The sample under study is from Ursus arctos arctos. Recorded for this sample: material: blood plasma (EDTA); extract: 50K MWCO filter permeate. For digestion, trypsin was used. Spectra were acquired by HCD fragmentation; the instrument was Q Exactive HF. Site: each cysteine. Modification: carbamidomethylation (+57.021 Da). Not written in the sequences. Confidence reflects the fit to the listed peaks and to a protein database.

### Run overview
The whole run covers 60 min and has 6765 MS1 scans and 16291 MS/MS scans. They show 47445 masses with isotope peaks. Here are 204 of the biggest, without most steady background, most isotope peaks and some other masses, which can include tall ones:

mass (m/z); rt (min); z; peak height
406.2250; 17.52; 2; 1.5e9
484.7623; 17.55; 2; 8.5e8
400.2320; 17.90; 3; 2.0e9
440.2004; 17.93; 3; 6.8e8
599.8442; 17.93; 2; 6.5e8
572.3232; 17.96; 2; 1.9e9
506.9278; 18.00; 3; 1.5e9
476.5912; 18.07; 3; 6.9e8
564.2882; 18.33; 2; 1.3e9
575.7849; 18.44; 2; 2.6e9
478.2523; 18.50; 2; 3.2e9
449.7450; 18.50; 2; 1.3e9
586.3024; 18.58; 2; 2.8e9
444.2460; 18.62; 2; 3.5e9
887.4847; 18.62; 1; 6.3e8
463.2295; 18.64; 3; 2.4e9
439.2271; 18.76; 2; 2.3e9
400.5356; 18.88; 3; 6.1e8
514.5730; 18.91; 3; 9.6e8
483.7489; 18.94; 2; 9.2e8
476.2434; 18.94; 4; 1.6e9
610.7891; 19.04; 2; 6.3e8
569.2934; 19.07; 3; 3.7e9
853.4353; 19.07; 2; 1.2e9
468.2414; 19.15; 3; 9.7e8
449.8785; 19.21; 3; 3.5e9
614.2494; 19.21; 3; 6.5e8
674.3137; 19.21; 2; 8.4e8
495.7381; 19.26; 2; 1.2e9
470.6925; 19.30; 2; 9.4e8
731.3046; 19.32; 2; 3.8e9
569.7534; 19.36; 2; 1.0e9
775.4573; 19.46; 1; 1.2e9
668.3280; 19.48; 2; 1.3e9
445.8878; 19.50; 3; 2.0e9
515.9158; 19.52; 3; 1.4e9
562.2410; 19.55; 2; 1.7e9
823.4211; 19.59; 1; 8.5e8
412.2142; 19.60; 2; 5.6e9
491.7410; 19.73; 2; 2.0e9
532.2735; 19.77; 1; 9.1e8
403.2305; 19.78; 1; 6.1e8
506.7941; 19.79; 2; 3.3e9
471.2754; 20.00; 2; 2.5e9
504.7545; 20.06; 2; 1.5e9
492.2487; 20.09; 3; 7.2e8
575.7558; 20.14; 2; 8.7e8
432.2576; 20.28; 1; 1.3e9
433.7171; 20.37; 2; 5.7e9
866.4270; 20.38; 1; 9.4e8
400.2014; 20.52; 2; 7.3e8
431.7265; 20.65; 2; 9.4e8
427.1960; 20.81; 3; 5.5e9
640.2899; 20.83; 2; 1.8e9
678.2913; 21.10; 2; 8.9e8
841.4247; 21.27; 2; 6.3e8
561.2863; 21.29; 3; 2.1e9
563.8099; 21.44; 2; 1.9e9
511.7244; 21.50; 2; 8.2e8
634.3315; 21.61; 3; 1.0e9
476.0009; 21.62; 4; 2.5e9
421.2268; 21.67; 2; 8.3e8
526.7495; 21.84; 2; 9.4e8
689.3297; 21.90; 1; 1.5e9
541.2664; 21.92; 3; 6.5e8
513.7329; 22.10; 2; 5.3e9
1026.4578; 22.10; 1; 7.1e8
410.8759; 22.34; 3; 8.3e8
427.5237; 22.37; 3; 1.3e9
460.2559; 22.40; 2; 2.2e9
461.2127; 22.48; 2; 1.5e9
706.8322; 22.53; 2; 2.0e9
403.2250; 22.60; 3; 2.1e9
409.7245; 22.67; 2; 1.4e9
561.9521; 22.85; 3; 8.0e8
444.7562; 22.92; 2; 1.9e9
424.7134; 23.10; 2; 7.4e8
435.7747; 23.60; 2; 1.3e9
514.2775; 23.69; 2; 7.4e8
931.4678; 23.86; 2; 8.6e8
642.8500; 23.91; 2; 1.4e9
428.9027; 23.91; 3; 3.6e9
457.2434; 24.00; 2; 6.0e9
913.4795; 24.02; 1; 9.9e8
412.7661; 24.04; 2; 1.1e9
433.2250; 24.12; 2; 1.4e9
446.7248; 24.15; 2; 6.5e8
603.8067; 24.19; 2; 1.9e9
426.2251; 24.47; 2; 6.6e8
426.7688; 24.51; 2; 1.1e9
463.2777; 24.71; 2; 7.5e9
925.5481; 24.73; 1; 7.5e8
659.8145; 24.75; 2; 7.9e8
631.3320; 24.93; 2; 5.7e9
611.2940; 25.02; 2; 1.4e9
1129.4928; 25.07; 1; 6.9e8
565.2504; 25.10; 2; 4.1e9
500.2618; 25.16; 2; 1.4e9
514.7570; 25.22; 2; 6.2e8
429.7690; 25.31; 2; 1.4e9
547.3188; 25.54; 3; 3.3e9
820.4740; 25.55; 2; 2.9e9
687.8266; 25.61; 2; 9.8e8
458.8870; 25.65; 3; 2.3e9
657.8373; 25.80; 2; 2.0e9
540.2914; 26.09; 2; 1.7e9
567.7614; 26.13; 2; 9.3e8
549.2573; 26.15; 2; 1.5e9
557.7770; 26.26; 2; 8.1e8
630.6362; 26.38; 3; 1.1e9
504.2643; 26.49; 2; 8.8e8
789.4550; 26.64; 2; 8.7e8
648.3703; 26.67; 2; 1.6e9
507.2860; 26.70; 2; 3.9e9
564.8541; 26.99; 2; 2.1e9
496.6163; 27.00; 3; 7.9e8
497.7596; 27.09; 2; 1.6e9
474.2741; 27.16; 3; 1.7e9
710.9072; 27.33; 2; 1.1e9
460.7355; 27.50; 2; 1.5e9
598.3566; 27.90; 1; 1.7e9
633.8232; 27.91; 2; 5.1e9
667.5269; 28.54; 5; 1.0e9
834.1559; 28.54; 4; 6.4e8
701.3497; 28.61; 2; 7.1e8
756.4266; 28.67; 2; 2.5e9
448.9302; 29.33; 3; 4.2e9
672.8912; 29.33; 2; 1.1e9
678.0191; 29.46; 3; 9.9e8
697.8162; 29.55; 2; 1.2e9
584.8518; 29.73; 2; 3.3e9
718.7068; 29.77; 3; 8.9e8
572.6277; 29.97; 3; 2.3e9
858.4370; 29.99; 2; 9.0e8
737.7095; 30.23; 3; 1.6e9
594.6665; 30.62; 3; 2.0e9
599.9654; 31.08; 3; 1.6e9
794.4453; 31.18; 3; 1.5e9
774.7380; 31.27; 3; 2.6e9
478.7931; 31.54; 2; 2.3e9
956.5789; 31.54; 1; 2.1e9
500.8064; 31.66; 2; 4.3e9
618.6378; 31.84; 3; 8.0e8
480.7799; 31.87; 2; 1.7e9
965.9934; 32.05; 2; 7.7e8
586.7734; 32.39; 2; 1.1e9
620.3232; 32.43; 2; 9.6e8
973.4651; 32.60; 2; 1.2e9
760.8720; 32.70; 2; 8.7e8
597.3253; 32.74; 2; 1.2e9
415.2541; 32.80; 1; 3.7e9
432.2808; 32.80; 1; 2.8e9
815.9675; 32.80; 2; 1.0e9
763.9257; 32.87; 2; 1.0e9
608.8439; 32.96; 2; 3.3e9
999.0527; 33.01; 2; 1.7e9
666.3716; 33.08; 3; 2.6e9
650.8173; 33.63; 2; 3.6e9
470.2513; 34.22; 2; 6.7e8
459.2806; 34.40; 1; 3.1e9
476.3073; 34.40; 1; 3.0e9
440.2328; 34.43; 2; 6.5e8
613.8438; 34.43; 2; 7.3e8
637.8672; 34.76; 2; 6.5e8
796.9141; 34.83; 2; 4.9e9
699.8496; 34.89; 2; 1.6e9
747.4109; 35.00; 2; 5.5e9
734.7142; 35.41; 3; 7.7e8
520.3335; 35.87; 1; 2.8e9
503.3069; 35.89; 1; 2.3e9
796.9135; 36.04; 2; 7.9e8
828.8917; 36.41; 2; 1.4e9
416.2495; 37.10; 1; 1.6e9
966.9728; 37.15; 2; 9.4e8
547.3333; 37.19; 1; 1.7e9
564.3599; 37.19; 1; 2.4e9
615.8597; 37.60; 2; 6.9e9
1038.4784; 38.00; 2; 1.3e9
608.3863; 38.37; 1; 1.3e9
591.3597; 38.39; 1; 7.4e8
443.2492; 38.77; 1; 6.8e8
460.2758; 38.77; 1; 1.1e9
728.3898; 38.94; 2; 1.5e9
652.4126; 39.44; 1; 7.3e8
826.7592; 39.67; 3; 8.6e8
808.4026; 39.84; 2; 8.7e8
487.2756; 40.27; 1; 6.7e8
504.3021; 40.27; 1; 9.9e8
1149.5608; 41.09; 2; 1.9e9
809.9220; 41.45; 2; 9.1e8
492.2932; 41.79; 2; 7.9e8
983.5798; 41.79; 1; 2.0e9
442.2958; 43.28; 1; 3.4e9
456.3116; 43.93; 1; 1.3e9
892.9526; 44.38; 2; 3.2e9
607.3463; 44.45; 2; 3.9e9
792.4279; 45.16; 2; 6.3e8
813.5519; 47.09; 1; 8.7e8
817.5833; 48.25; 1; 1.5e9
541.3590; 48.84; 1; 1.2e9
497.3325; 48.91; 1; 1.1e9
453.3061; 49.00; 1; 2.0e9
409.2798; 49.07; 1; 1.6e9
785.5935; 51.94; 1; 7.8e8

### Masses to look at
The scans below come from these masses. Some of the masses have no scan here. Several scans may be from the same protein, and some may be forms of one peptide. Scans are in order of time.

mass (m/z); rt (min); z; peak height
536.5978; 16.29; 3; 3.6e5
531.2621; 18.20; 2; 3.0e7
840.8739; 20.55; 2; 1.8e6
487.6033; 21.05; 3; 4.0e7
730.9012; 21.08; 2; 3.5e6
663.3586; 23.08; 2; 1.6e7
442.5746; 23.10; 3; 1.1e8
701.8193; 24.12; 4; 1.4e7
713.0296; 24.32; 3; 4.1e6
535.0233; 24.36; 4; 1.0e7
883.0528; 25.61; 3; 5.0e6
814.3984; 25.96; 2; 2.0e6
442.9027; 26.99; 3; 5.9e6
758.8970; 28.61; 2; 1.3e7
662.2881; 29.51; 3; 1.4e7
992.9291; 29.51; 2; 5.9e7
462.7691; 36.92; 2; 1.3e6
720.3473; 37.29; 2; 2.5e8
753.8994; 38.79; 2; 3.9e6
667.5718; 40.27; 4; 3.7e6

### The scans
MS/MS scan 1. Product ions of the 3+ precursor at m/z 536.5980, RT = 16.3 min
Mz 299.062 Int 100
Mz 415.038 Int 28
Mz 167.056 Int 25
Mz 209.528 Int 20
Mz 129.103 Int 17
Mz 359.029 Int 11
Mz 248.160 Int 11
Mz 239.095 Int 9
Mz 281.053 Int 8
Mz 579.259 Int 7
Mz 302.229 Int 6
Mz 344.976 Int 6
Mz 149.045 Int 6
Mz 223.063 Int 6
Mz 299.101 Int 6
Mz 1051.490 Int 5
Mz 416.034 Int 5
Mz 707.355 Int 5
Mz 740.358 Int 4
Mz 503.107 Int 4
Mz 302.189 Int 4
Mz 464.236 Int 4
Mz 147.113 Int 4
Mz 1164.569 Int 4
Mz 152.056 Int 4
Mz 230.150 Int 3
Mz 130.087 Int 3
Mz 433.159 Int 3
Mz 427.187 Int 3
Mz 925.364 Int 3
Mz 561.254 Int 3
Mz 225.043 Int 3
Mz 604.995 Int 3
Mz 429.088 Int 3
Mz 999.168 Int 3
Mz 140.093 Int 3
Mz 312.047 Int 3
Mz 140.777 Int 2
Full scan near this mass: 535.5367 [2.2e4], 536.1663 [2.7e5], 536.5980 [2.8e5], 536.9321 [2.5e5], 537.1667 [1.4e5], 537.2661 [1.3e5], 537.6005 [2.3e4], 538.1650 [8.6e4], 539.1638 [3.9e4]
Peptide matches:
#1 KEDALNETKDSETK	99%
Source protein: Clusterin (CLU, A0A8M1FGB0, Ursus maritimus)
Peaks accounted for: y1-H2O 129.10; y1-NH3 130.09; y1 147.11; a2 230.15; y2 248.16; b4-NH3 427.19; y4 464.24; y5-H2O 561.25; y5 579.26; y6 707.36; y13^2 740.36; y9 1051.49; y10 1164.57

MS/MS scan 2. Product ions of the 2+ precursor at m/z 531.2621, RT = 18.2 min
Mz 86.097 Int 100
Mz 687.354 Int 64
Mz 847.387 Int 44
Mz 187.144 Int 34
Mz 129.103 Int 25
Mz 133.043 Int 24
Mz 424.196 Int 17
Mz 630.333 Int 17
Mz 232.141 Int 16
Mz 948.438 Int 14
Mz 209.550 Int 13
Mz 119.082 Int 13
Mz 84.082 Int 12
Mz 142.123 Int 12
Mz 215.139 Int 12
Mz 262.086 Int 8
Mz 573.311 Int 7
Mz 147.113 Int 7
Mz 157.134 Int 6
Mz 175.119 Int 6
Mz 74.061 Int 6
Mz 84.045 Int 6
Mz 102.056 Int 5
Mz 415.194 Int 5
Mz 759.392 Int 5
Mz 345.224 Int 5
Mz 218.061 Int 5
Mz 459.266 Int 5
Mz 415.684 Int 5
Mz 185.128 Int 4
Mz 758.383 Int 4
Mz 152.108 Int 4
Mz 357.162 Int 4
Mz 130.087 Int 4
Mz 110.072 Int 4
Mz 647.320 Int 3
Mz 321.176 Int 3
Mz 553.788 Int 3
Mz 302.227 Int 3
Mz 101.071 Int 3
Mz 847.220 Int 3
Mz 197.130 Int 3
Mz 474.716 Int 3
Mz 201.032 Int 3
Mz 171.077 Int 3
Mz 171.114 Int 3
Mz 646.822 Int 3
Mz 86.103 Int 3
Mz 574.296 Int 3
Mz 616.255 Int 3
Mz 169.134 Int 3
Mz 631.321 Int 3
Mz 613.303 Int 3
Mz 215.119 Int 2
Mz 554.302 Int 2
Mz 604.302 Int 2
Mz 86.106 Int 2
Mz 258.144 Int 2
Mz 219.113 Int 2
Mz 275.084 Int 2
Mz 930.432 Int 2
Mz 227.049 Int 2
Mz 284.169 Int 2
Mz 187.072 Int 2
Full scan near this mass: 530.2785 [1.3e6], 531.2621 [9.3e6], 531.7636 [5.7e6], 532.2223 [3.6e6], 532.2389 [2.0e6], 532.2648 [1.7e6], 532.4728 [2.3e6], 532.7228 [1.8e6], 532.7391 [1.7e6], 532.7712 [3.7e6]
Peptide matches:
#1 ITCGGNNIGR	99%
Source protein: Ig-like domain-containing protein (A0A452Q966, Ursus americanus)
Peaks accounted for: immonium T 74.06; immonium L/I 86.10; immonium C(cam) 133.04; IG internal 171.11; y1 175.12; a2 187.14; b2-H2O 197.13; b2 215.14; CG internal 218.06; y2 232.14; TC internal 262.09; y3 345.22; b3-H2O 357.16; y8-NH3^2 415.68; y8^2 424.20; y4 459.27; y9^2 474.72; y5 573.31; y6-NH3 613.30; y6 630.33; y7 687.35; y8 847.39; y9 948.44

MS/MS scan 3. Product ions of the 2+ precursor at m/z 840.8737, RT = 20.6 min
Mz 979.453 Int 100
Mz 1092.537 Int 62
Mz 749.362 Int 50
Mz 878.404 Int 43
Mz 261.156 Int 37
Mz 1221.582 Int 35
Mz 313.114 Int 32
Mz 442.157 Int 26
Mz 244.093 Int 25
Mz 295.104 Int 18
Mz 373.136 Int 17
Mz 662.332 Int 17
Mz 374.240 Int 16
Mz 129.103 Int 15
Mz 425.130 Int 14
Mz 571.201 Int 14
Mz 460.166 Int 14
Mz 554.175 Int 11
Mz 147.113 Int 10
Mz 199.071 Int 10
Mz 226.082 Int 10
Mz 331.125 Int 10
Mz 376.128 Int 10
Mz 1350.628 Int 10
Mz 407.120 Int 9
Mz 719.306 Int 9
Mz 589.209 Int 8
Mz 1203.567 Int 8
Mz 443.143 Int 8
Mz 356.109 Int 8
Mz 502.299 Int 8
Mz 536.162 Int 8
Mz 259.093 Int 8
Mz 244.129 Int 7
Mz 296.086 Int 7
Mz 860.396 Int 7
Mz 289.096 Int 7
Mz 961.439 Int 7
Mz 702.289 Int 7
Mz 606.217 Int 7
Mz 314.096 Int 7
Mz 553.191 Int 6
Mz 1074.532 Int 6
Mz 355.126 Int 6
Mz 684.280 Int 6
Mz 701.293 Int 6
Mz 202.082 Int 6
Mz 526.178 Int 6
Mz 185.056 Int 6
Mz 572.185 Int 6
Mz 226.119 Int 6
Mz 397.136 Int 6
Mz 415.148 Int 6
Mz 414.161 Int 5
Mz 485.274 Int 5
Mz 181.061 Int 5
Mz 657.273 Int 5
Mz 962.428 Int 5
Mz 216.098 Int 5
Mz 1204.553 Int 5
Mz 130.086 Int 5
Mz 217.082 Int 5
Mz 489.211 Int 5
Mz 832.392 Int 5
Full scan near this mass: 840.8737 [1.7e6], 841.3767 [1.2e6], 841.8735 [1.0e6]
Peptide matches:
#1 ESNEELTESCQINK	99%
Source protein: Thiol proteinase inhibitor (KNG1, A0A384D9F9, Ursus maritimus)
Peaks accounted for: y1-H2O 129.10; y1-NH3 130.09; y1 147.11; b2-H2O 199.07; SN internal 202.08; NE-CO internal 216.10; b2 217.08; NE-H2O internal 226.08; NE internal 244.09; y2-NH3 244.13; EE internal 259.09; y2 261.16; CQ internal 289.10; b3-H2O 313.11; b3-NH3 314.10; b3 331.13; NEE-H2O internal 355.13; NEE internal 373.14; y3 374.24; SCQ internal 376.13; b4-H2O 442.16; b4-NH3 443.14; b4 460.17; y4-NH3 485.27; SCQI internal 489.21; y4 502.30; b5-H2O 571.20; b5-NH3 572.19; b5 589.21; y5 662.33; b6-H2O 684.28; b6 702.29; y6 749.36; y7-H2O 860.40; y7 878.40; y8-H2O 961.44; y8-NH3 962.43; y8 979.45; y9-H2O 1074.53; y9 1092.54; y10-H2O 1203.57; y10-NH3 1204.55; y10 1221.58; y11 1350.63

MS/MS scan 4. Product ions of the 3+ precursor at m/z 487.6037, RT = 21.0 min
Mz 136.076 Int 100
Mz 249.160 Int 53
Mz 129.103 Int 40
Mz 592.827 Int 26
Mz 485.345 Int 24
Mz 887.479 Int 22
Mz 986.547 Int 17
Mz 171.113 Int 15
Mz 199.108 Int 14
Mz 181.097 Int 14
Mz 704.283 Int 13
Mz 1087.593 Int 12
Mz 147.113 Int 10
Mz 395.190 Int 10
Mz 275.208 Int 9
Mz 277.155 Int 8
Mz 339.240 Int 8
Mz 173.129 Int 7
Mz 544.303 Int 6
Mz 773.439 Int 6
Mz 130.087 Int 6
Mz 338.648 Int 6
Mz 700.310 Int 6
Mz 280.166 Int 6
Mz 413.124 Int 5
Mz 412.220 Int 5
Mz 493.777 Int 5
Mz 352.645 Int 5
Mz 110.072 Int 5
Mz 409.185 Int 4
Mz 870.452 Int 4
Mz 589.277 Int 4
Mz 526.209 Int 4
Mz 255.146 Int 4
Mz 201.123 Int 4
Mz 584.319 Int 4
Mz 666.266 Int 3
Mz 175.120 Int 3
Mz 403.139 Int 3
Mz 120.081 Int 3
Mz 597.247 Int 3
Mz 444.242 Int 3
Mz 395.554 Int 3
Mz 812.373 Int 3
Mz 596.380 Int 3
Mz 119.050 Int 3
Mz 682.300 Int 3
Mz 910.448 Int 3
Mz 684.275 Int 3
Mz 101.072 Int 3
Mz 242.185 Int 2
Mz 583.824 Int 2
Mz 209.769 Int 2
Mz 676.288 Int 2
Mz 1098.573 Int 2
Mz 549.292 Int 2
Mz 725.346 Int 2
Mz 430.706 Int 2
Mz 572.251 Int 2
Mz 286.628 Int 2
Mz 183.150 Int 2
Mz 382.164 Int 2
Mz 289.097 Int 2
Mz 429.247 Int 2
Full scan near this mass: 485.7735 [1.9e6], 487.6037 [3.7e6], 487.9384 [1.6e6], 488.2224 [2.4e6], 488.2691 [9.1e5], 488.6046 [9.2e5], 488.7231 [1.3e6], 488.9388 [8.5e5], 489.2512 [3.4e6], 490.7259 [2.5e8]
Peptide matches:
#1 IYPTVNCQPLKK	99%
Source protein: Thiol proteinase inhibitor (KNG1, A0A384D9F9, Ursus maritimus)
Peaks accounted for: immonium Q 101.07; y1-H2O 129.10; y1-NH3 130.09; immonium Y 136.08; y1 147.11; PT-CO internal 171.11; TV-CO internal 173.13; PT-H2O internal 181.10; PT internal 199.11; TV internal 201.12; LK internal 242.19; a2 249.16; y2 275.21; b2 277.16; CQ internal 289.10; PLK internal 339.24; y10^3 395.55; NCQ internal 403.14; PTVN internal 412.22; y7^2 444.24; y4 485.35; y8^2 493.78; y9^2 544.30; PTVNC internal 572.25; y10-H2O^2 583.82; y10-NH3^2 584.32; y10^2 592.83; y5-NH3 596.38; PTVNCQ internal 700.31; y6 773.44; y7-NH3 870.45; y7 887.48; y8 986.55; y9 1087.59

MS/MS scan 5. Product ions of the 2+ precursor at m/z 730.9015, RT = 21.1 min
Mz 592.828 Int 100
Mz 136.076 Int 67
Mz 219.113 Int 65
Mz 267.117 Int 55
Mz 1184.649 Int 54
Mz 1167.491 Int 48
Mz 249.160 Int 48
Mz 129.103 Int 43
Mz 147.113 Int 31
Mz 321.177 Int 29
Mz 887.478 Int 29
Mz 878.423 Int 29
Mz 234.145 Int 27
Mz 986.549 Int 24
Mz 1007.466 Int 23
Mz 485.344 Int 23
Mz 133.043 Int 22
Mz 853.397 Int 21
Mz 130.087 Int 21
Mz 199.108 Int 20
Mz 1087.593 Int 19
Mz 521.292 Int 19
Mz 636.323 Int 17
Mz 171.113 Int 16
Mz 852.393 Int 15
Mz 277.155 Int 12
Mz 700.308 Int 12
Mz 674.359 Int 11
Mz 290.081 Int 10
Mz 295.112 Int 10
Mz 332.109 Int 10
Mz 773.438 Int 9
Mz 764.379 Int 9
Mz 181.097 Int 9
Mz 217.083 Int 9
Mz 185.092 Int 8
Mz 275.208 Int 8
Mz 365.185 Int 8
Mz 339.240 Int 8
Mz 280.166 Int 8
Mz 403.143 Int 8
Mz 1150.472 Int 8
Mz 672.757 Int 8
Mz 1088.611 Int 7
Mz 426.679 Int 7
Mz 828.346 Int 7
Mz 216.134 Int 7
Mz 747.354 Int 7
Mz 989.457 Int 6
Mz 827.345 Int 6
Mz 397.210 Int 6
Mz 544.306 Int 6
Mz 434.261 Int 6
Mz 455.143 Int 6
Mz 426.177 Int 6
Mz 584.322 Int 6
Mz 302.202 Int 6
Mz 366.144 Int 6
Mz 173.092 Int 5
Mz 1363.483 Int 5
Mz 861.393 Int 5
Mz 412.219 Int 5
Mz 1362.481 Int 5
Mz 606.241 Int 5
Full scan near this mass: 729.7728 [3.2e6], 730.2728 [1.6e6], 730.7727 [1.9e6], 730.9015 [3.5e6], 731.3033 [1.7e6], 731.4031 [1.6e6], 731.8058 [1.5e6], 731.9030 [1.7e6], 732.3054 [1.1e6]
The same neutral mass as scan 4, in a different charge state and at about the same time. The peaks in common include that scan's y2, y4, y6, y7, y8, y9, y9^2 and y10^2.
Peptide matches:
#1 IYPTVNCQPLKK	99%
Source protein: Thiol proteinase inhibitor (KNG1, A0A384D9F9, Ursus maritimus)
Peaks accounted for: y1-H2O 129.10; y1-NH3 130.09; immonium C(cam) 133.04; immonium Y 136.08; y1 147.11; PT-CO internal 171.11; PT-H2O internal 181.10; PT internal 199.11; a2 249.16; y2 275.21; b2 277.16; PLK internal 339.24; NCQ internal 403.14; PTVN internal 412.22; y4 485.34; y9^2 544.31; y10^2 592.83; y11^2 674.36; PTVNCQ internal 700.31; y6 773.44; y7 887.48; y8 986.55; y9 1087.59; y10 1184.65
Looks chimeric with: YMCENQDSISSK [z=2] - y2 234.15; b2 295.11; y3 321.18; y4 434.26; b3 455.14; y5 521.29; y6 636.32; y7 764.38; y8 878.42; y9 1007.47; y10 1167.49

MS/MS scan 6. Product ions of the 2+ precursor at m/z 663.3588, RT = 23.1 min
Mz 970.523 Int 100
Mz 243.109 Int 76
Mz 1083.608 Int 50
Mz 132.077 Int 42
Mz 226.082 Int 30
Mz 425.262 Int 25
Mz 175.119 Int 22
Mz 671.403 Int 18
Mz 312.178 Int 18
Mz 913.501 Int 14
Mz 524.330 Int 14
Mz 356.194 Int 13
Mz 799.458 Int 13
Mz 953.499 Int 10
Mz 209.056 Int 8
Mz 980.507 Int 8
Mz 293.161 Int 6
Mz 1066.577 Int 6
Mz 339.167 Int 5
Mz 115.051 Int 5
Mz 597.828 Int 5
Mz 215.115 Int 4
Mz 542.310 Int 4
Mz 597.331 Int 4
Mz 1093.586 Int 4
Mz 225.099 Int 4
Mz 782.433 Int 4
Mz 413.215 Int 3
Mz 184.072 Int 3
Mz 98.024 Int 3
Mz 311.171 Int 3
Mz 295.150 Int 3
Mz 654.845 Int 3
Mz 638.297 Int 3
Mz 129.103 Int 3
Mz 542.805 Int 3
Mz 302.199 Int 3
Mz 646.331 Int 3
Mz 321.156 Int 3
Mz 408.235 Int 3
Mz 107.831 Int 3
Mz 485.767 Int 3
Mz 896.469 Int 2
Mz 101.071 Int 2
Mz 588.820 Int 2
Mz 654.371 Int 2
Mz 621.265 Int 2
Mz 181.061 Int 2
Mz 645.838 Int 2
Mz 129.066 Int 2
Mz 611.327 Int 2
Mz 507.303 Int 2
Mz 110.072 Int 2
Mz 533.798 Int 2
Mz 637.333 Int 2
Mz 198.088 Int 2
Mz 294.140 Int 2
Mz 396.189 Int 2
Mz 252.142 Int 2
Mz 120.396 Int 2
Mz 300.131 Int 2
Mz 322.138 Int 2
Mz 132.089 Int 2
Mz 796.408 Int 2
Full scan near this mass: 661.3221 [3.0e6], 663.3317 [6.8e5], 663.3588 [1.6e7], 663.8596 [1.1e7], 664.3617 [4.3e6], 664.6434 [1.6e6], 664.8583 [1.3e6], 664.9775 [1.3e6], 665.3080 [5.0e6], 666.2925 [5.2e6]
Peptide matches:
#1 NQIGNQFVLHR	99%
Source protein: Thiol proteinase inhibitor (KNG1, A0A384D9F9, Ursus maritimus)
Peaks accounted for: immonium Q 101.07; immonium H 110.07; y1 175.12; a2 215.12; b2-H2O 225.10; b2-NH3 226.08; b2 243.11; y2-NH3 295.15; GNQ internal 300.13; y2 312.18; b3-NH3 339.17; b3 356.19; b4-NH3 396.19; y3-NH3 408.24; b4 413.22; y3 425.26; y8^2 485.77; y4-NH3 507.30; y4 524.33; y9-NH3^2 533.80; y9^2 542.31; y10-NH3^2 597.83; y5-NH3 654.37; prec-NH3^2 654.85; y5 671.40; y6-NH3 782.43; y6 799.46; y7-NH3 896.47; y7 913.50; y8-NH3 953.50; y8 970.52; y9-NH3 1066.58; y9 1083.61

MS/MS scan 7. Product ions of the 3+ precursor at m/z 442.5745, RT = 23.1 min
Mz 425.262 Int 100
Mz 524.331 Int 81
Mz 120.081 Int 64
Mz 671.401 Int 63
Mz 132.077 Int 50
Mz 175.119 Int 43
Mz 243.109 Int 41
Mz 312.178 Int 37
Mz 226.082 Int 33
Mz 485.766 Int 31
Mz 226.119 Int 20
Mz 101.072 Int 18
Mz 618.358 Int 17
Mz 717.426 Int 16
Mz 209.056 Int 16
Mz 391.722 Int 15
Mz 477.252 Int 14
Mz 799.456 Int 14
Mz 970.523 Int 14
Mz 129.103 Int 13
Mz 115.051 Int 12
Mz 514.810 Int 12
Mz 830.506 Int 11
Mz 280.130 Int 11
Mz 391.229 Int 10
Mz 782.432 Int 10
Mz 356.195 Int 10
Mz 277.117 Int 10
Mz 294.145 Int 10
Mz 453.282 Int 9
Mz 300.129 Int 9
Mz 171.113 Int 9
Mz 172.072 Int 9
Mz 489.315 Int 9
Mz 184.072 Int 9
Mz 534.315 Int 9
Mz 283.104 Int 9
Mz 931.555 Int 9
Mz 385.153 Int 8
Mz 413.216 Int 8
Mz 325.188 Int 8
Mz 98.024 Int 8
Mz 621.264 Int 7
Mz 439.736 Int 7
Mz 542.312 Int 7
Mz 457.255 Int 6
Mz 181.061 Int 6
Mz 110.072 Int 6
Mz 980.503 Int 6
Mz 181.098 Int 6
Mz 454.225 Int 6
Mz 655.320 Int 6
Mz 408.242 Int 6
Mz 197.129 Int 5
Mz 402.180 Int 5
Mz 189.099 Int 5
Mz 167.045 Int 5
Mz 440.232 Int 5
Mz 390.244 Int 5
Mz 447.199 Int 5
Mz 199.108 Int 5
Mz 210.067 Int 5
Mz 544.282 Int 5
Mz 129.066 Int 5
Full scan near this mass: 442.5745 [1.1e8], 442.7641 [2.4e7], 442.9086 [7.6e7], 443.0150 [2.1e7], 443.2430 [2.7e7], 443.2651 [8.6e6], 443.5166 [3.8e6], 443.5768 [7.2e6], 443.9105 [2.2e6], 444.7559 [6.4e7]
Same neutral mass as scan 6, at another charge and at about the same time. Shared peaks include scan 6's y2, y3, y4, y5, y6, y8, y8^2 and y9^2.
Peptide matches:
#1 NQIGNQFVLHR	99%
Source protein: Thiol proteinase inhibitor (KNG1, A0A384D9F9, Ursus maritimus)
Peaks accounted for: immonium Q 101.07; immonium H 110.07; immonium F 120.08; IG internal 171.11; GN internal 172.07; y1 175.12; b2-NH3 226.08; b2 243.11; GNQ internal 300.13; y2 312.18; b3 356.20; y6-NH3^2 391.72; b4 413.22; y3 425.26; GNQF internal 447.20; y7^2 457.26; y8-NH3^2 477.25; y8^2 485.77; y4 524.33; y9^2 542.31; b6 655.32; y5 671.40; y6-NH3 782.43; y6 799.46; y8 970.52
Looks chimeric with: KVPQVSTPTLVEVSRK [z=4] - y3 390.24; b4 453.28; y4 489.32; y5 618.36; y6 717.43; y7 830.51; y8 931.56

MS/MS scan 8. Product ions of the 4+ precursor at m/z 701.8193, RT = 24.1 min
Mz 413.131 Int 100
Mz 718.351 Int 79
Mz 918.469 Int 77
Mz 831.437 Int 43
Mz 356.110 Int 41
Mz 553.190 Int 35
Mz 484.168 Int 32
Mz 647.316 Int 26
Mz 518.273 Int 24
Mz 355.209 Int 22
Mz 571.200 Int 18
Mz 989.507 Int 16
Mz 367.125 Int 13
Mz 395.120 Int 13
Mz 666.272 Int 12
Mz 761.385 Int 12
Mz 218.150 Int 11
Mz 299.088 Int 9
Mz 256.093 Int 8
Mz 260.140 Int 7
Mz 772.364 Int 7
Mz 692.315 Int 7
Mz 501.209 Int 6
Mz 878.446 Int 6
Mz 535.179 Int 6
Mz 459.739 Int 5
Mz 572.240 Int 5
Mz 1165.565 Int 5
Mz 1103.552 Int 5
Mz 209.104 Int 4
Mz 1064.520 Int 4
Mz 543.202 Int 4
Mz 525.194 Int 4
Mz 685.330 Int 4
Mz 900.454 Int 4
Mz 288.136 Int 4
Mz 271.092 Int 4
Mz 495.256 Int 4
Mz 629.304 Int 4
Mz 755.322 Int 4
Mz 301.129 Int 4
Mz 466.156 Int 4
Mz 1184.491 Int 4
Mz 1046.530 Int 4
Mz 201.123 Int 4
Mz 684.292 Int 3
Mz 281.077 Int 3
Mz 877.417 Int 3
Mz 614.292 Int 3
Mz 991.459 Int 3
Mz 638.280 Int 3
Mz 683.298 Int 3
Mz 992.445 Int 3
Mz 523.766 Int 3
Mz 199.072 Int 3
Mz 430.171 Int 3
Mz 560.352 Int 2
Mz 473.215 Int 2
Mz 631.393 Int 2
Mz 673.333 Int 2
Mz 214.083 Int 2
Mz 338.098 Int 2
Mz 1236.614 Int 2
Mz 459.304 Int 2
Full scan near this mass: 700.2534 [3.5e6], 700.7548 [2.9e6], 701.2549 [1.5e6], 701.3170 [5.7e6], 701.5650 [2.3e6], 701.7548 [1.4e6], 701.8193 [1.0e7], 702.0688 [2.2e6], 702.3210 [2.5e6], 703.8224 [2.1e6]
Peptide matches:
#1 TWQECDYKDAAQAATGECSATVGKR isolated at M+1	90%
Source protein: Thiol proteinase inhibitor (KNG1, A0A384D9F9, Ursus maritimus)
Peaks accounted for: a2 260.14; b2 288.14; y4 459.30; y10-H2O^2 523.77; y5 560.35; y6 631.39; y14^2 718.35; y8 878.45; y10 1064.52; y11 1165.57; y12 1236.61

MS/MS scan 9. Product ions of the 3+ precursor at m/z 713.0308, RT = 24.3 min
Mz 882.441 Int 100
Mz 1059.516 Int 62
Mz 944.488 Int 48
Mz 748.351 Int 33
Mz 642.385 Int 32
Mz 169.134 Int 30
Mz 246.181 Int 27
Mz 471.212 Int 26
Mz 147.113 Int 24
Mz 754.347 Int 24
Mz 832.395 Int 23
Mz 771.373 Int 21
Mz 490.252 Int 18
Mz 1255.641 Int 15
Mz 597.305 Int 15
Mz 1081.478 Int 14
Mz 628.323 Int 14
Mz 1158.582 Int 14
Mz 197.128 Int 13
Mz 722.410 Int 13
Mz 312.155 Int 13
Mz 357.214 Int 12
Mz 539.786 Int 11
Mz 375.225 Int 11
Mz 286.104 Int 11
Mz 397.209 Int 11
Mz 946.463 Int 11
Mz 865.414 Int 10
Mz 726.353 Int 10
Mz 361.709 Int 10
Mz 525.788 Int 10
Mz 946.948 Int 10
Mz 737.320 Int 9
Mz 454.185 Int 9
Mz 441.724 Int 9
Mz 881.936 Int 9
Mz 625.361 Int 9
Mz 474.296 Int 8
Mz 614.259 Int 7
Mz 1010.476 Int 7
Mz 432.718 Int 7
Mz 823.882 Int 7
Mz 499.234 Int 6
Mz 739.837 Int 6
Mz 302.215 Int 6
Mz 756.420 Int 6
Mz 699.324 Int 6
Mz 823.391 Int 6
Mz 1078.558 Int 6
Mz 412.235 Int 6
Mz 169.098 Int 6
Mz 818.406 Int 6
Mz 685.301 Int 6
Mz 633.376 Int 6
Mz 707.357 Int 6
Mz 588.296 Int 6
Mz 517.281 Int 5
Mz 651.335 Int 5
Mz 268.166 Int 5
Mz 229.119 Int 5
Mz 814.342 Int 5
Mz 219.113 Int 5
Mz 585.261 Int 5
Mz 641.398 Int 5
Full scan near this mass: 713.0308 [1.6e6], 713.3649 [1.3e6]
Peptide matches:
#1 CPGRPWKPVN[Deamidated]GMNPAVEVK	99%
Source protein: Thiol proteinase inhibitor (KNG1, A0A384D9F9, Ursus maritimus)
Peaks accounted for: y1 147.11; PA internal 169.10; PV-CO internal 169.13; PV internal 197.13; VE internal 229.12; y2 246.18; PAV internal 268.17; PVN[Deamidated] internal 312.16; y3-H2O 357.21; y3 375.23; PAVE internal 397.21; PWK internal 412.24; b7-H2O^2 432.72; b7^2 441.72; b4-NH3 454.19; b4 471.21; y4 474.30; b8^2 490.25; b9^2 539.79; b10-H2O^2 588.30; b10^2 597.31; PVN[Deamidated]GMN internal 614.26; y6-NH3 625.36; y12^2 628.32; y6 642.39; prec-NH3^3 707.36; PGRPWK internal 722.41; a6 726.35; b6-NH3 737.32; b13-NH3^2 739.84; b13^2 748.35; b6 754.35; y7 756.42; b15-H2O^2 823.39; b15-NH3^2 823.88; b15^2 832.40; b7-NH3 865.41; b16^2 881.94; b7 882.44; y9 944.49; b17^2 946.46; y10 1059.52; b9 1078.56; y11 1158.58; y12 1255.64

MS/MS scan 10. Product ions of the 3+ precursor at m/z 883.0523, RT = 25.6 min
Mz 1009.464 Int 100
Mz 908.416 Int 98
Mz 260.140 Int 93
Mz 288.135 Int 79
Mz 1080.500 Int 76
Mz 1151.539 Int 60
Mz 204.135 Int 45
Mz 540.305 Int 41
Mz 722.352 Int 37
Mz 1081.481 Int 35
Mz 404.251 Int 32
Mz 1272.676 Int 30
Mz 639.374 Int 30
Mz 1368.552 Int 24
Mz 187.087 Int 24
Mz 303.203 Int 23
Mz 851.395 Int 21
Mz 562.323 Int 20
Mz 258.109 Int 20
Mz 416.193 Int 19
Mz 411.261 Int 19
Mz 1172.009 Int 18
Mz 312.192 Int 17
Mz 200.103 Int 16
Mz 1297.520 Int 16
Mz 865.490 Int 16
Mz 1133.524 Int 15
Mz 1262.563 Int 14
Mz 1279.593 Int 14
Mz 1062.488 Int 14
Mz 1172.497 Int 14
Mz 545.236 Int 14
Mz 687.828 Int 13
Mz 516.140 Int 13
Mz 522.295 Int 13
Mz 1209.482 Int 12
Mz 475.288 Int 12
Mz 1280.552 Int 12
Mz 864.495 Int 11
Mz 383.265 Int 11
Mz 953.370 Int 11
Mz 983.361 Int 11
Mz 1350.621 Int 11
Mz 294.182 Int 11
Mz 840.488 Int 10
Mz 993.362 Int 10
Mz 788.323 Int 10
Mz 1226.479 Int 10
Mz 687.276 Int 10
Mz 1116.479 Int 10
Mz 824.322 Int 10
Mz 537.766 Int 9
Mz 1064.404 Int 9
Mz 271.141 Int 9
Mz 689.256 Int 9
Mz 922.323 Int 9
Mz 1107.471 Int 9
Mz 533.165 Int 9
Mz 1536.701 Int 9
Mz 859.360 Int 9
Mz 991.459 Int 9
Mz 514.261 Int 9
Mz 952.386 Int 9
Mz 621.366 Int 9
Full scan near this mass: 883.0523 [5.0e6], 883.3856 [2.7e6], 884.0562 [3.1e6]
Peptide matches:
#1 TWQECDYKDAAQAATGECSATVGK	99%
Source protein: Thiol proteinase inhibitor (KNG1, A0A384D9F9, Ursus maritimus)
Peaks accounted for: AQ internal 200.10; y2 204.14; QE internal 258.11; a2 260.14; AAQ internal 271.14; b2 288.14; y3 303.20; y4 404.25; b3 416.19; y5 475.29; QECD internal 533.17; b4 545.24; y6 562.32; y7 722.35; y8 851.40; y9 908.42; b7 983.36; y10-H2O 991.46; y10 1009.46; y11-H2O 1062.49; y11 1080.50; y21-H2O^2 1107.47; y21^2 1116.48; y12-H2O 1133.52; y12 1151.54; y22-NH3^2 1172.01; b9 1226.48; y13-NH3 1262.56; y13 1279.59; b10 1297.52; b11 1368.55; y16 1536.70

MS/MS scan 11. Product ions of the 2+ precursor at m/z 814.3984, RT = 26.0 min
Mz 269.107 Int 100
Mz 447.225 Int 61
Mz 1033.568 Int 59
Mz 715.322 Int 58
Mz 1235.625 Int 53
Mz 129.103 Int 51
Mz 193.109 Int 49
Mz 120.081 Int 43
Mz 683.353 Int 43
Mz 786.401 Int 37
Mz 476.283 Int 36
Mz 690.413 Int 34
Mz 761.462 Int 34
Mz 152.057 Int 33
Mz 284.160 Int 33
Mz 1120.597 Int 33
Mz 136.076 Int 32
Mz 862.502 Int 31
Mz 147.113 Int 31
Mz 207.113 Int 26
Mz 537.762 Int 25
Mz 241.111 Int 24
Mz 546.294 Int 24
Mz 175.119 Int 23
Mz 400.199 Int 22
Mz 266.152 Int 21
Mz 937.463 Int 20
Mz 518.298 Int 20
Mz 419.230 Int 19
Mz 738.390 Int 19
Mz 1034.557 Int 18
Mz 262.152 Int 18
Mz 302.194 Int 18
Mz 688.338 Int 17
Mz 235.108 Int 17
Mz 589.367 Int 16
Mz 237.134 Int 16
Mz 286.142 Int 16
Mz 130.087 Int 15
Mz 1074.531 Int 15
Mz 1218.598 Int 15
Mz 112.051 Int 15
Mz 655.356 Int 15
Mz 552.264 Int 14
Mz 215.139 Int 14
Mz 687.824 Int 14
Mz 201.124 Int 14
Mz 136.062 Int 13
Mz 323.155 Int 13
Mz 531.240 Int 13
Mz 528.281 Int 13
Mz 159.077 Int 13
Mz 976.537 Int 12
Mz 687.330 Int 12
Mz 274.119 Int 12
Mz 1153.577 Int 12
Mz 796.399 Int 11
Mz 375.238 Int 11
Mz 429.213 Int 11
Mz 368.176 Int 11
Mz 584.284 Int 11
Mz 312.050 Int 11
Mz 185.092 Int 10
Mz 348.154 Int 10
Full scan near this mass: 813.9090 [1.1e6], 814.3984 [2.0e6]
Peptide matches:
#1 FSGTN[Deamidated]SGNTATLTISR	99%
Source protein: Ig-like domain-containing protein (A0A452Q966, Ursus americanus)
Peaks accounted for: immonium F 120.08; y1 175.12; a2 207.11; b2 235.11; y2 262.15; b3-H2O 274.12; y3 375.24; y4 476.28; y5 589.37; y6 690.41; y8 862.50; y9 976.54; y10 1033.57; y11 1120.60; y12-NH3 1218.60; y12 1235.63

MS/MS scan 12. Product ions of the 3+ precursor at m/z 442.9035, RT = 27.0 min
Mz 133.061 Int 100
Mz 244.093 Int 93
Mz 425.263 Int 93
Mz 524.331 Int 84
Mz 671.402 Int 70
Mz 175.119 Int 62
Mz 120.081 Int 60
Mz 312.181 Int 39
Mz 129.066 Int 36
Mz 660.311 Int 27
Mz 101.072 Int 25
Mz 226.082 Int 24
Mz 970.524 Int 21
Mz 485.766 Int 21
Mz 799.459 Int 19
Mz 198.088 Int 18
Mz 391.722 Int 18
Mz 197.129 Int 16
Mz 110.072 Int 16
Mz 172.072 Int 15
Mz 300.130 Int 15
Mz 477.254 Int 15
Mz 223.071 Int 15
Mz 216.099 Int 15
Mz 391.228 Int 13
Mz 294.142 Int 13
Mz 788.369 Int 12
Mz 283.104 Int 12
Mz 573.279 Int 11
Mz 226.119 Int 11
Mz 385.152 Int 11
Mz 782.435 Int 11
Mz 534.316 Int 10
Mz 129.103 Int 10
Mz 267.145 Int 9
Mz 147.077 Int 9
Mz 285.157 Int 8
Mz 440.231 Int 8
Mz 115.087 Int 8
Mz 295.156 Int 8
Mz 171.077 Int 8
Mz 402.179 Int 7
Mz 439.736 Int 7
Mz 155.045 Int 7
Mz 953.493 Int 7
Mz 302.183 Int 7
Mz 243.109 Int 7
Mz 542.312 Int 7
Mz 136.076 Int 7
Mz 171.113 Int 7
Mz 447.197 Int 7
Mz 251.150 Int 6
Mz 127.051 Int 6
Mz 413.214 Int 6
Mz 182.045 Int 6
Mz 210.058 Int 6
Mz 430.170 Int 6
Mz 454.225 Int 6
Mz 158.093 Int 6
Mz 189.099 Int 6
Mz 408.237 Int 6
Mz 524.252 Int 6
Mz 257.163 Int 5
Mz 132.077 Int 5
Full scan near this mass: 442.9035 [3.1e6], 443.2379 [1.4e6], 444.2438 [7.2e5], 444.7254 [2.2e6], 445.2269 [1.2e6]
Against scan 6, the neutral mass is about 0.99 Da heavier. The peaks in common include that scan's y2, y3, y4, y5, y6, y8, y8^2 and y9^2. Moved by the same mass: scan 6's b2 to 244.09.
Peptide matches:
#1 N[Deamidated]QIGNQFVLHR	75%
#2 NQ[Deamidated]IGNQFVLHR	20%
Same sequence; the site is what is uncertain.
Source protein: Thiol proteinase inhibitor (KNG1, A0A384D9F9, Ursus maritimus)
Peaks accounted for, assuming the first: immonium Q 101.07; immonium H 110.07; immonium F 120.08; y1-NH3 158.09; IG internal 171.11; GN internal 172.07; y1 175.12; a2 216.10; b2-H2O 226.08; NQ internal 243.11; b2 244.09; LH internal 251.15; IGN internal 285.16; GNQ internal 300.13; y2 312.18; y6-NH3^2 391.72; y3-NH3 408.24; QIGN internal 413.21; y3 425.26; GNQF internal 447.20; y8-NH3^2 477.25; y8^2 485.77; y4 524.33; y9^2 542.31; y5 671.40; y6-NH3 782.44; y6 799.46; y8-NH3 953.49; y8 970.52

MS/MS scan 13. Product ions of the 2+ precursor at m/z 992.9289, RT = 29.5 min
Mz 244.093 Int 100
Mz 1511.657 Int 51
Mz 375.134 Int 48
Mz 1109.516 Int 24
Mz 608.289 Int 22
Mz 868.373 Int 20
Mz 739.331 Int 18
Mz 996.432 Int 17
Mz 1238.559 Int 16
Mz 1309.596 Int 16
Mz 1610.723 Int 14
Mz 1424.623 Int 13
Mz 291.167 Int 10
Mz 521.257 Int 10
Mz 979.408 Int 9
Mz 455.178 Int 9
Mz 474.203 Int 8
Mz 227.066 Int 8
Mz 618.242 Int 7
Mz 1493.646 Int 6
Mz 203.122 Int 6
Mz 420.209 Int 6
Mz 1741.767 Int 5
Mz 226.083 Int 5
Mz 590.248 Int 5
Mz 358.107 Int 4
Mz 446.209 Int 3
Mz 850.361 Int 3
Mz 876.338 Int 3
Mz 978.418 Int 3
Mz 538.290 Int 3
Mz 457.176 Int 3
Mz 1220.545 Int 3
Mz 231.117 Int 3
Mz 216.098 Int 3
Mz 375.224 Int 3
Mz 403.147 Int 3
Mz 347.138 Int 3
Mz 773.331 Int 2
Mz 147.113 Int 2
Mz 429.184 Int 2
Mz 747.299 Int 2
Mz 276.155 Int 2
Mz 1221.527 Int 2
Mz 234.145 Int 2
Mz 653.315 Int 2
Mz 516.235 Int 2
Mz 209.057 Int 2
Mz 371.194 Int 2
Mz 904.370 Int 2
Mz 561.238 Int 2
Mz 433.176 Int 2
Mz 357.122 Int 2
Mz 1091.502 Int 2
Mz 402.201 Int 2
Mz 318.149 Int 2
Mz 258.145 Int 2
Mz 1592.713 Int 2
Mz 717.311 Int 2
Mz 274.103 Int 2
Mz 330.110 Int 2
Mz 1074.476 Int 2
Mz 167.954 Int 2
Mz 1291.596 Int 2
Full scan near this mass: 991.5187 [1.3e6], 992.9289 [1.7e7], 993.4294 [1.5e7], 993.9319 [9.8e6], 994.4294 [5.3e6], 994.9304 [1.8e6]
Peptide matches:
#1 DQMVSDAELQEMSTEGSK	99%
Source protein: Clusterin (CLU, A0A8M1FGB0, Ursus maritimus)
Peaks accounted for: y1 147.11; MV-CO internal 203.12; a2 216.10; b2-H2O 226.08; b2-NH3 227.07; MV internal 231.12; y2 234.15; b2 244.09; SDA internal 274.10; y3 291.17; MVS internal 318.15; a3 347.14; b3-H2O 357.12; b3-NH3 358.11; ELQ internal 371.19; b3 375.13; y4-H2O 402.20; SDAE internal 403.15; y4 420.21; MVSD internal 433.18; a4 446.21; b4-NH3 457.18; b4 474.20; y5 521.26; b5 561.24; y6 608.29; y7 739.33; b7 747.30; y8-H2O 850.36; y8 868.37; b8 876.34; y9-H2O 978.42; y9-NH3 979.41; y9 996.43; y10-H2O 1091.50; y10 1109.52; y11-H2O 1220.55; y11-NH3 1221.53; y11 1238.56; y12-H2O 1291.60; y12 1309.60; y13 1424.62; y14-H2O 1493.65; y14 1511.66; y15-H2O 1592.71; y15 1610.72; y16 1741.77

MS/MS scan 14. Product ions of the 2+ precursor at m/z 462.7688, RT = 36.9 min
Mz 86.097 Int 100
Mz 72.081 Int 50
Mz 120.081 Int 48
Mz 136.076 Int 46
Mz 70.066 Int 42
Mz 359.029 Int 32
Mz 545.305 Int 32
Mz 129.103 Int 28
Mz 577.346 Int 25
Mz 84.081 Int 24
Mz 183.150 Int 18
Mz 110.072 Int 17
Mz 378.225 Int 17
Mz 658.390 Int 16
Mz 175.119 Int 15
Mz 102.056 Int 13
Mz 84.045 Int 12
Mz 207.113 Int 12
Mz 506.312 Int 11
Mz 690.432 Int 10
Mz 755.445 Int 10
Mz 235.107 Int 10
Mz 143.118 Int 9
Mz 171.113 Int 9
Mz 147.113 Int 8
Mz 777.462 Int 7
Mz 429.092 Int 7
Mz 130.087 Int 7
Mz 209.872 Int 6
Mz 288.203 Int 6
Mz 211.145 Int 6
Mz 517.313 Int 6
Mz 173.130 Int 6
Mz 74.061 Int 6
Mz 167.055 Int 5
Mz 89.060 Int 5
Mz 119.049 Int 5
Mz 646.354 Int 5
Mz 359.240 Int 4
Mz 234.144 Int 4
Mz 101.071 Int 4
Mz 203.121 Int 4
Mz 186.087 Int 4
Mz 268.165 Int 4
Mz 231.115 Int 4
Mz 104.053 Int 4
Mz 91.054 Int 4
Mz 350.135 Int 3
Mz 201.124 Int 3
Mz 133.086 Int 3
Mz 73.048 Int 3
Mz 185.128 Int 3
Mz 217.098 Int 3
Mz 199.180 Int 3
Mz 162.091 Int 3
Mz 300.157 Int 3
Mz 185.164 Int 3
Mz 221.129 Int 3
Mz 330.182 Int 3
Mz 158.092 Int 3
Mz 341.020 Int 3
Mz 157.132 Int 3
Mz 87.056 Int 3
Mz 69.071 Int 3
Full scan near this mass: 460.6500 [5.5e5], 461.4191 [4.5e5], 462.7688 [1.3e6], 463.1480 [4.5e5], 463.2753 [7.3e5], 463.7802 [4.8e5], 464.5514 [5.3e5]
Peptide matches:
#1 FSIAFIAR	95%
Source protein: Thiol proteinase inhibitor (KNG1, A0A384D9F9, Ursus maritimus)
Peaks accounted for: immonium L/I 86.10; immonium F 120.08; y1-NH3 158.09; y1 175.12; a2 207.11; b2-H2O 217.10; b2 235.11; b3-H2O 330.18; y3 359.24; y4 506.31; y5 577.35; y6 690.43; y7 777.46

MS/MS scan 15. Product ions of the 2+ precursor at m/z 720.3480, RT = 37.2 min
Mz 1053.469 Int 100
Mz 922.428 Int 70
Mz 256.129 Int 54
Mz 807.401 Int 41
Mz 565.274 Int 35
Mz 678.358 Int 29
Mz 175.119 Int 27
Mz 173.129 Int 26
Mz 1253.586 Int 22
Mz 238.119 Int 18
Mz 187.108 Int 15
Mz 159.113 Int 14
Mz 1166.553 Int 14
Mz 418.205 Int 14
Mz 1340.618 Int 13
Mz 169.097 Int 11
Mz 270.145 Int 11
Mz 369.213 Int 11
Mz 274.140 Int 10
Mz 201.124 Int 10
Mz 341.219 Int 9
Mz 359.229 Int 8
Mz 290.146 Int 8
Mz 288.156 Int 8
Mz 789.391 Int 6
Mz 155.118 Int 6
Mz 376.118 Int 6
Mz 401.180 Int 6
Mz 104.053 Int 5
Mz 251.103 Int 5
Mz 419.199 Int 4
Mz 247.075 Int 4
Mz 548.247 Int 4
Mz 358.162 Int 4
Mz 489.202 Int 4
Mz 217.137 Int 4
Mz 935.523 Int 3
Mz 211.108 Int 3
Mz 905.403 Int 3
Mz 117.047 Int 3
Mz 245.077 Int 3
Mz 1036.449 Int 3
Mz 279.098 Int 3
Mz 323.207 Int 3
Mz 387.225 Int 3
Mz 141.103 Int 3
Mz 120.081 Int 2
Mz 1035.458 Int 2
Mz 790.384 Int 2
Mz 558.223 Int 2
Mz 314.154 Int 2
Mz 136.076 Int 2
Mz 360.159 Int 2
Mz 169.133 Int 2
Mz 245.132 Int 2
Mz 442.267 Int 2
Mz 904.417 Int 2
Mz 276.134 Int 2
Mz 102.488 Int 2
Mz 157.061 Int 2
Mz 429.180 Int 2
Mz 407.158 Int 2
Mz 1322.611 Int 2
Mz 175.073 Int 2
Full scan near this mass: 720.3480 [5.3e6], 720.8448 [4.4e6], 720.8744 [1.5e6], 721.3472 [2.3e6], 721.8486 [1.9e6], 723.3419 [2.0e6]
Peptide matches:
#1 VSSIMDELFQDR	99%
Source protein: Clusterin (CLU, A0A8M1FGB0, Ursus maritimus)
Peaks accounted for: immonium M 104.05; immonium F 120.08; SS-H2O internal 157.06; a2 159.11; b2-H2O 169.10; SI-CO internal 173.13; SS internal 175.07; y1 175.12; b2 187.11; SI internal 201.12; IM-CO internal 217.14; DE internal 245.08; IM internal 245.13; MD internal 247.08; b3-H2O 256.13; SSI-H2O internal 270.15; b3 274.14; FQ internal 276.13; SSI internal 288.16; y2 290.15; DEL internal 358.16; a4 359.23; IMD internal 360.16; b4-H2O 369.21; MDE internal 376.12; b4 387.23; y3-NH3 401.18; y3 418.21; SSIM internal 419.20; IMDE internal 489.20; y4-NH3 548.25; y4 565.27; y5 678.36; y6-H2O 789.39; y6 807.40; y7-H2O 904.42; y7-NH3 905.40; y7 922.43; y8-H2O 1035.46; y8-NH3 1036.45; y8 1053.47; y9 1166.55; y10 1253.59; y11-H2O 1322.61; y11 1340.62

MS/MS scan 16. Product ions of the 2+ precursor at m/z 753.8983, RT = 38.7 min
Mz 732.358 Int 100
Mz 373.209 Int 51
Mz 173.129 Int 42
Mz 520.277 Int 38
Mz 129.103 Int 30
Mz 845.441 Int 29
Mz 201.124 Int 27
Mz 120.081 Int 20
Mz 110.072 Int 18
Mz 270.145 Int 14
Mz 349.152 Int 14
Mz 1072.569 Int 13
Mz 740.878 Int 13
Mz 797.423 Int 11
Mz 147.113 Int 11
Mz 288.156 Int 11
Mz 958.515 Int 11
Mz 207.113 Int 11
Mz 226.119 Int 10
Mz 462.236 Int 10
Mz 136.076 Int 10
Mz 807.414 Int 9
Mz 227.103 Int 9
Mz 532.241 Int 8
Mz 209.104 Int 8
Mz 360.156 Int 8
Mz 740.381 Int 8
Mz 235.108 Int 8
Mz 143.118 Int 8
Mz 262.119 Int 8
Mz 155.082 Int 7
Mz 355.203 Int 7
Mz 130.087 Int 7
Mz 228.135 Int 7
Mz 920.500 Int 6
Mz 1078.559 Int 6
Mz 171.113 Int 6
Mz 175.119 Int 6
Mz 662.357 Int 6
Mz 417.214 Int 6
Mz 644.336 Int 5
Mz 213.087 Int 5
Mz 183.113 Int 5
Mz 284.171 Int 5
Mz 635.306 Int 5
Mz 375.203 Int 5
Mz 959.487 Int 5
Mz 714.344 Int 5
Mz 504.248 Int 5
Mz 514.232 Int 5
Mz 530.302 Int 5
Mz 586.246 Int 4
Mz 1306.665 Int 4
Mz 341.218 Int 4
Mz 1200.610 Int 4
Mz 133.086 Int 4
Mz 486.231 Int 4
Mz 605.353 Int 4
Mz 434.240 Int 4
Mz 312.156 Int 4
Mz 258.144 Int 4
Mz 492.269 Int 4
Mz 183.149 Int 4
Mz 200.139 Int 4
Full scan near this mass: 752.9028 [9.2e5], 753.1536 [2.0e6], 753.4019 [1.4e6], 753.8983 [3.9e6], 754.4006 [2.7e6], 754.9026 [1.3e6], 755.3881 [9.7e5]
Peptide matches:
#1 SLSFNLIPDFPEK	99%
Source protein: Thiol proteinase inhibitor (KNG1, A0A384D9F9, Ursus maritimus)
Peaks accounted for: immonium F 120.08; y1-H2O 129.10; y1-NH3 130.09; y1 147.11; a2 173.13; b2-H2O 183.11; NL-CO internal 200.14; b2 201.12; SF-CO internal 207.11; PD internal 213.09; PE internal 227.10; NL internal 228.14; SF internal 235.11; y2-H2O 258.14; FN internal 262.12; b3-H2O 270.15; b3 288.16; NLI internal 341.22; SFN internal 349.15; PDF internal 360.16; y3 373.21; FNL internal 375.20; b4-H2O 417.21; LSFN internal 462.24; y4 520.28; b5-NH3 532.24; y5 635.31; b6-H2O 644.34; b6 662.36; y6-H2O 714.34; y6 732.36; y7 845.44; y9 1072.57; y11 1306.67

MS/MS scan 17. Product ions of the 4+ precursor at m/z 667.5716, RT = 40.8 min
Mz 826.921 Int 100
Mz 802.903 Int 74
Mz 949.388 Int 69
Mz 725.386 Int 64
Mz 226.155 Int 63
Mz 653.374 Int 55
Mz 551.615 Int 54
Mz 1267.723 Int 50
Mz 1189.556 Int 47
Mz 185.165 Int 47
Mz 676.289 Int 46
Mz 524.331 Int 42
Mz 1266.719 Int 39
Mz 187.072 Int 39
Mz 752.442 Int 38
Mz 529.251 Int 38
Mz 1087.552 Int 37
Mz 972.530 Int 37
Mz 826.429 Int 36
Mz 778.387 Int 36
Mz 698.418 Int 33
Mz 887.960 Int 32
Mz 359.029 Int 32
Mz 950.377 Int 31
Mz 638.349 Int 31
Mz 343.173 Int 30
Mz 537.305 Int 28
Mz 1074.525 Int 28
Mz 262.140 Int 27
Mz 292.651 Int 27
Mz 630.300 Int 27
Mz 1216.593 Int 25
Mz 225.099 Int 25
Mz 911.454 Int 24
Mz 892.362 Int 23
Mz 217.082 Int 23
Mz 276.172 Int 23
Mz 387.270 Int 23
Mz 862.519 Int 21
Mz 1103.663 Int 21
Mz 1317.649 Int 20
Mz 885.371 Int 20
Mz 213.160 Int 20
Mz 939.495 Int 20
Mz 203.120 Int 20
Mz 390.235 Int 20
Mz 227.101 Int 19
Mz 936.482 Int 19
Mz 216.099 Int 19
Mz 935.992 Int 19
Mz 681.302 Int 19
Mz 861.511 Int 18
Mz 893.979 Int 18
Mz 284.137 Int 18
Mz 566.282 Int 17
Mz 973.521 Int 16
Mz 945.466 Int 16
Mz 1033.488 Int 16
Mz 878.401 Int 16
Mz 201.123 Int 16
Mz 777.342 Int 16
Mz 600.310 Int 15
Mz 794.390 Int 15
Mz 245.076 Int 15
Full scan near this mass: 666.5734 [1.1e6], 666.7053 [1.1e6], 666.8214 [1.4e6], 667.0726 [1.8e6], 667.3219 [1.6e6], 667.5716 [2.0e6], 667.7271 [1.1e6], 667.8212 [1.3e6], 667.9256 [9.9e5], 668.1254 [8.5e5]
Peptide matches: unknown

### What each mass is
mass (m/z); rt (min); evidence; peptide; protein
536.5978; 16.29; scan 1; KEDALNETKDSETK; CLU
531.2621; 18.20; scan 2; ITCGGNNIGR; Ig-like domain-containing protein (A0A452Q966)
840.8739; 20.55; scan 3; ESNEELTESCQINK; KNG1
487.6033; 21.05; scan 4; IYPTVNCQPLKK; KNG1
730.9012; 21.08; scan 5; IYPTVNCQPLKK; KNG1
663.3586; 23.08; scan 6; NQIGNQFVLHR; KNG1
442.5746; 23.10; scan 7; NQIGNQFVLHR; KNG1
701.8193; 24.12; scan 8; TWQECDYKDAAQAATGECSATVGKR isolated at M+1; KNG1
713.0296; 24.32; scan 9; CPGRPWKPVN[Deamidated]GMNPAVEVK; KNG1
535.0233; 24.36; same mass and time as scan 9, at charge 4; CPGRPWKPVN[Deamidated]GMNPAVEVK; KNG1
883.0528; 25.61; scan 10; TWQECDYKDAAQAATGECSATVGK; KNG1
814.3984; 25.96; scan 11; FSGTN[Deamidated]SGNTATLTISR; Ig-like domain-containing protein (A0A452Q966)
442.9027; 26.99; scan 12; N[Deamidated]QIGNQFVLHR (site uncertain); KNG1
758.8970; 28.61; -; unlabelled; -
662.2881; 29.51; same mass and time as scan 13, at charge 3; DQMVSDAELQEMSTEGSK; CLU
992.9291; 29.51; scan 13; DQMVSDAELQEMSTEGSK; CLU
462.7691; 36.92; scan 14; FSIAFIAR; KNG1
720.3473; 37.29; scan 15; VSSIMDELFQDR; CLU
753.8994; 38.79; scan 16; SLSFNLIPDFPEK; KNG1
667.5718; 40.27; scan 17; unlabelled; -

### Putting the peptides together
- Scans 1, 13 and 15: 3 peptides of Clusterin (CLU, A0A8M1FGB0, Ursus maritimus). These scans cover residues 52-69, 110-123 and 212-223 of its 475 residues.
- Scans 2 and 11: 2 peptides of Ig-like domain-containing protein (A0A452Q966, Ursus americanus). These scans cover residues 22-31 and 63-78 of its 101 residues.
- Scans 3, 4, 5, 6, 7, 8, 9, 10, 12, 14 and 16: 8 peptides of Thiol proteinase inhibitor (KNG1, A0A384D9F9, Ursus maritimus). These scans cover residues 47-57, 89-113, 315-322, 329-342, 362-373, 584-596 and 601-619 of its 631 residues.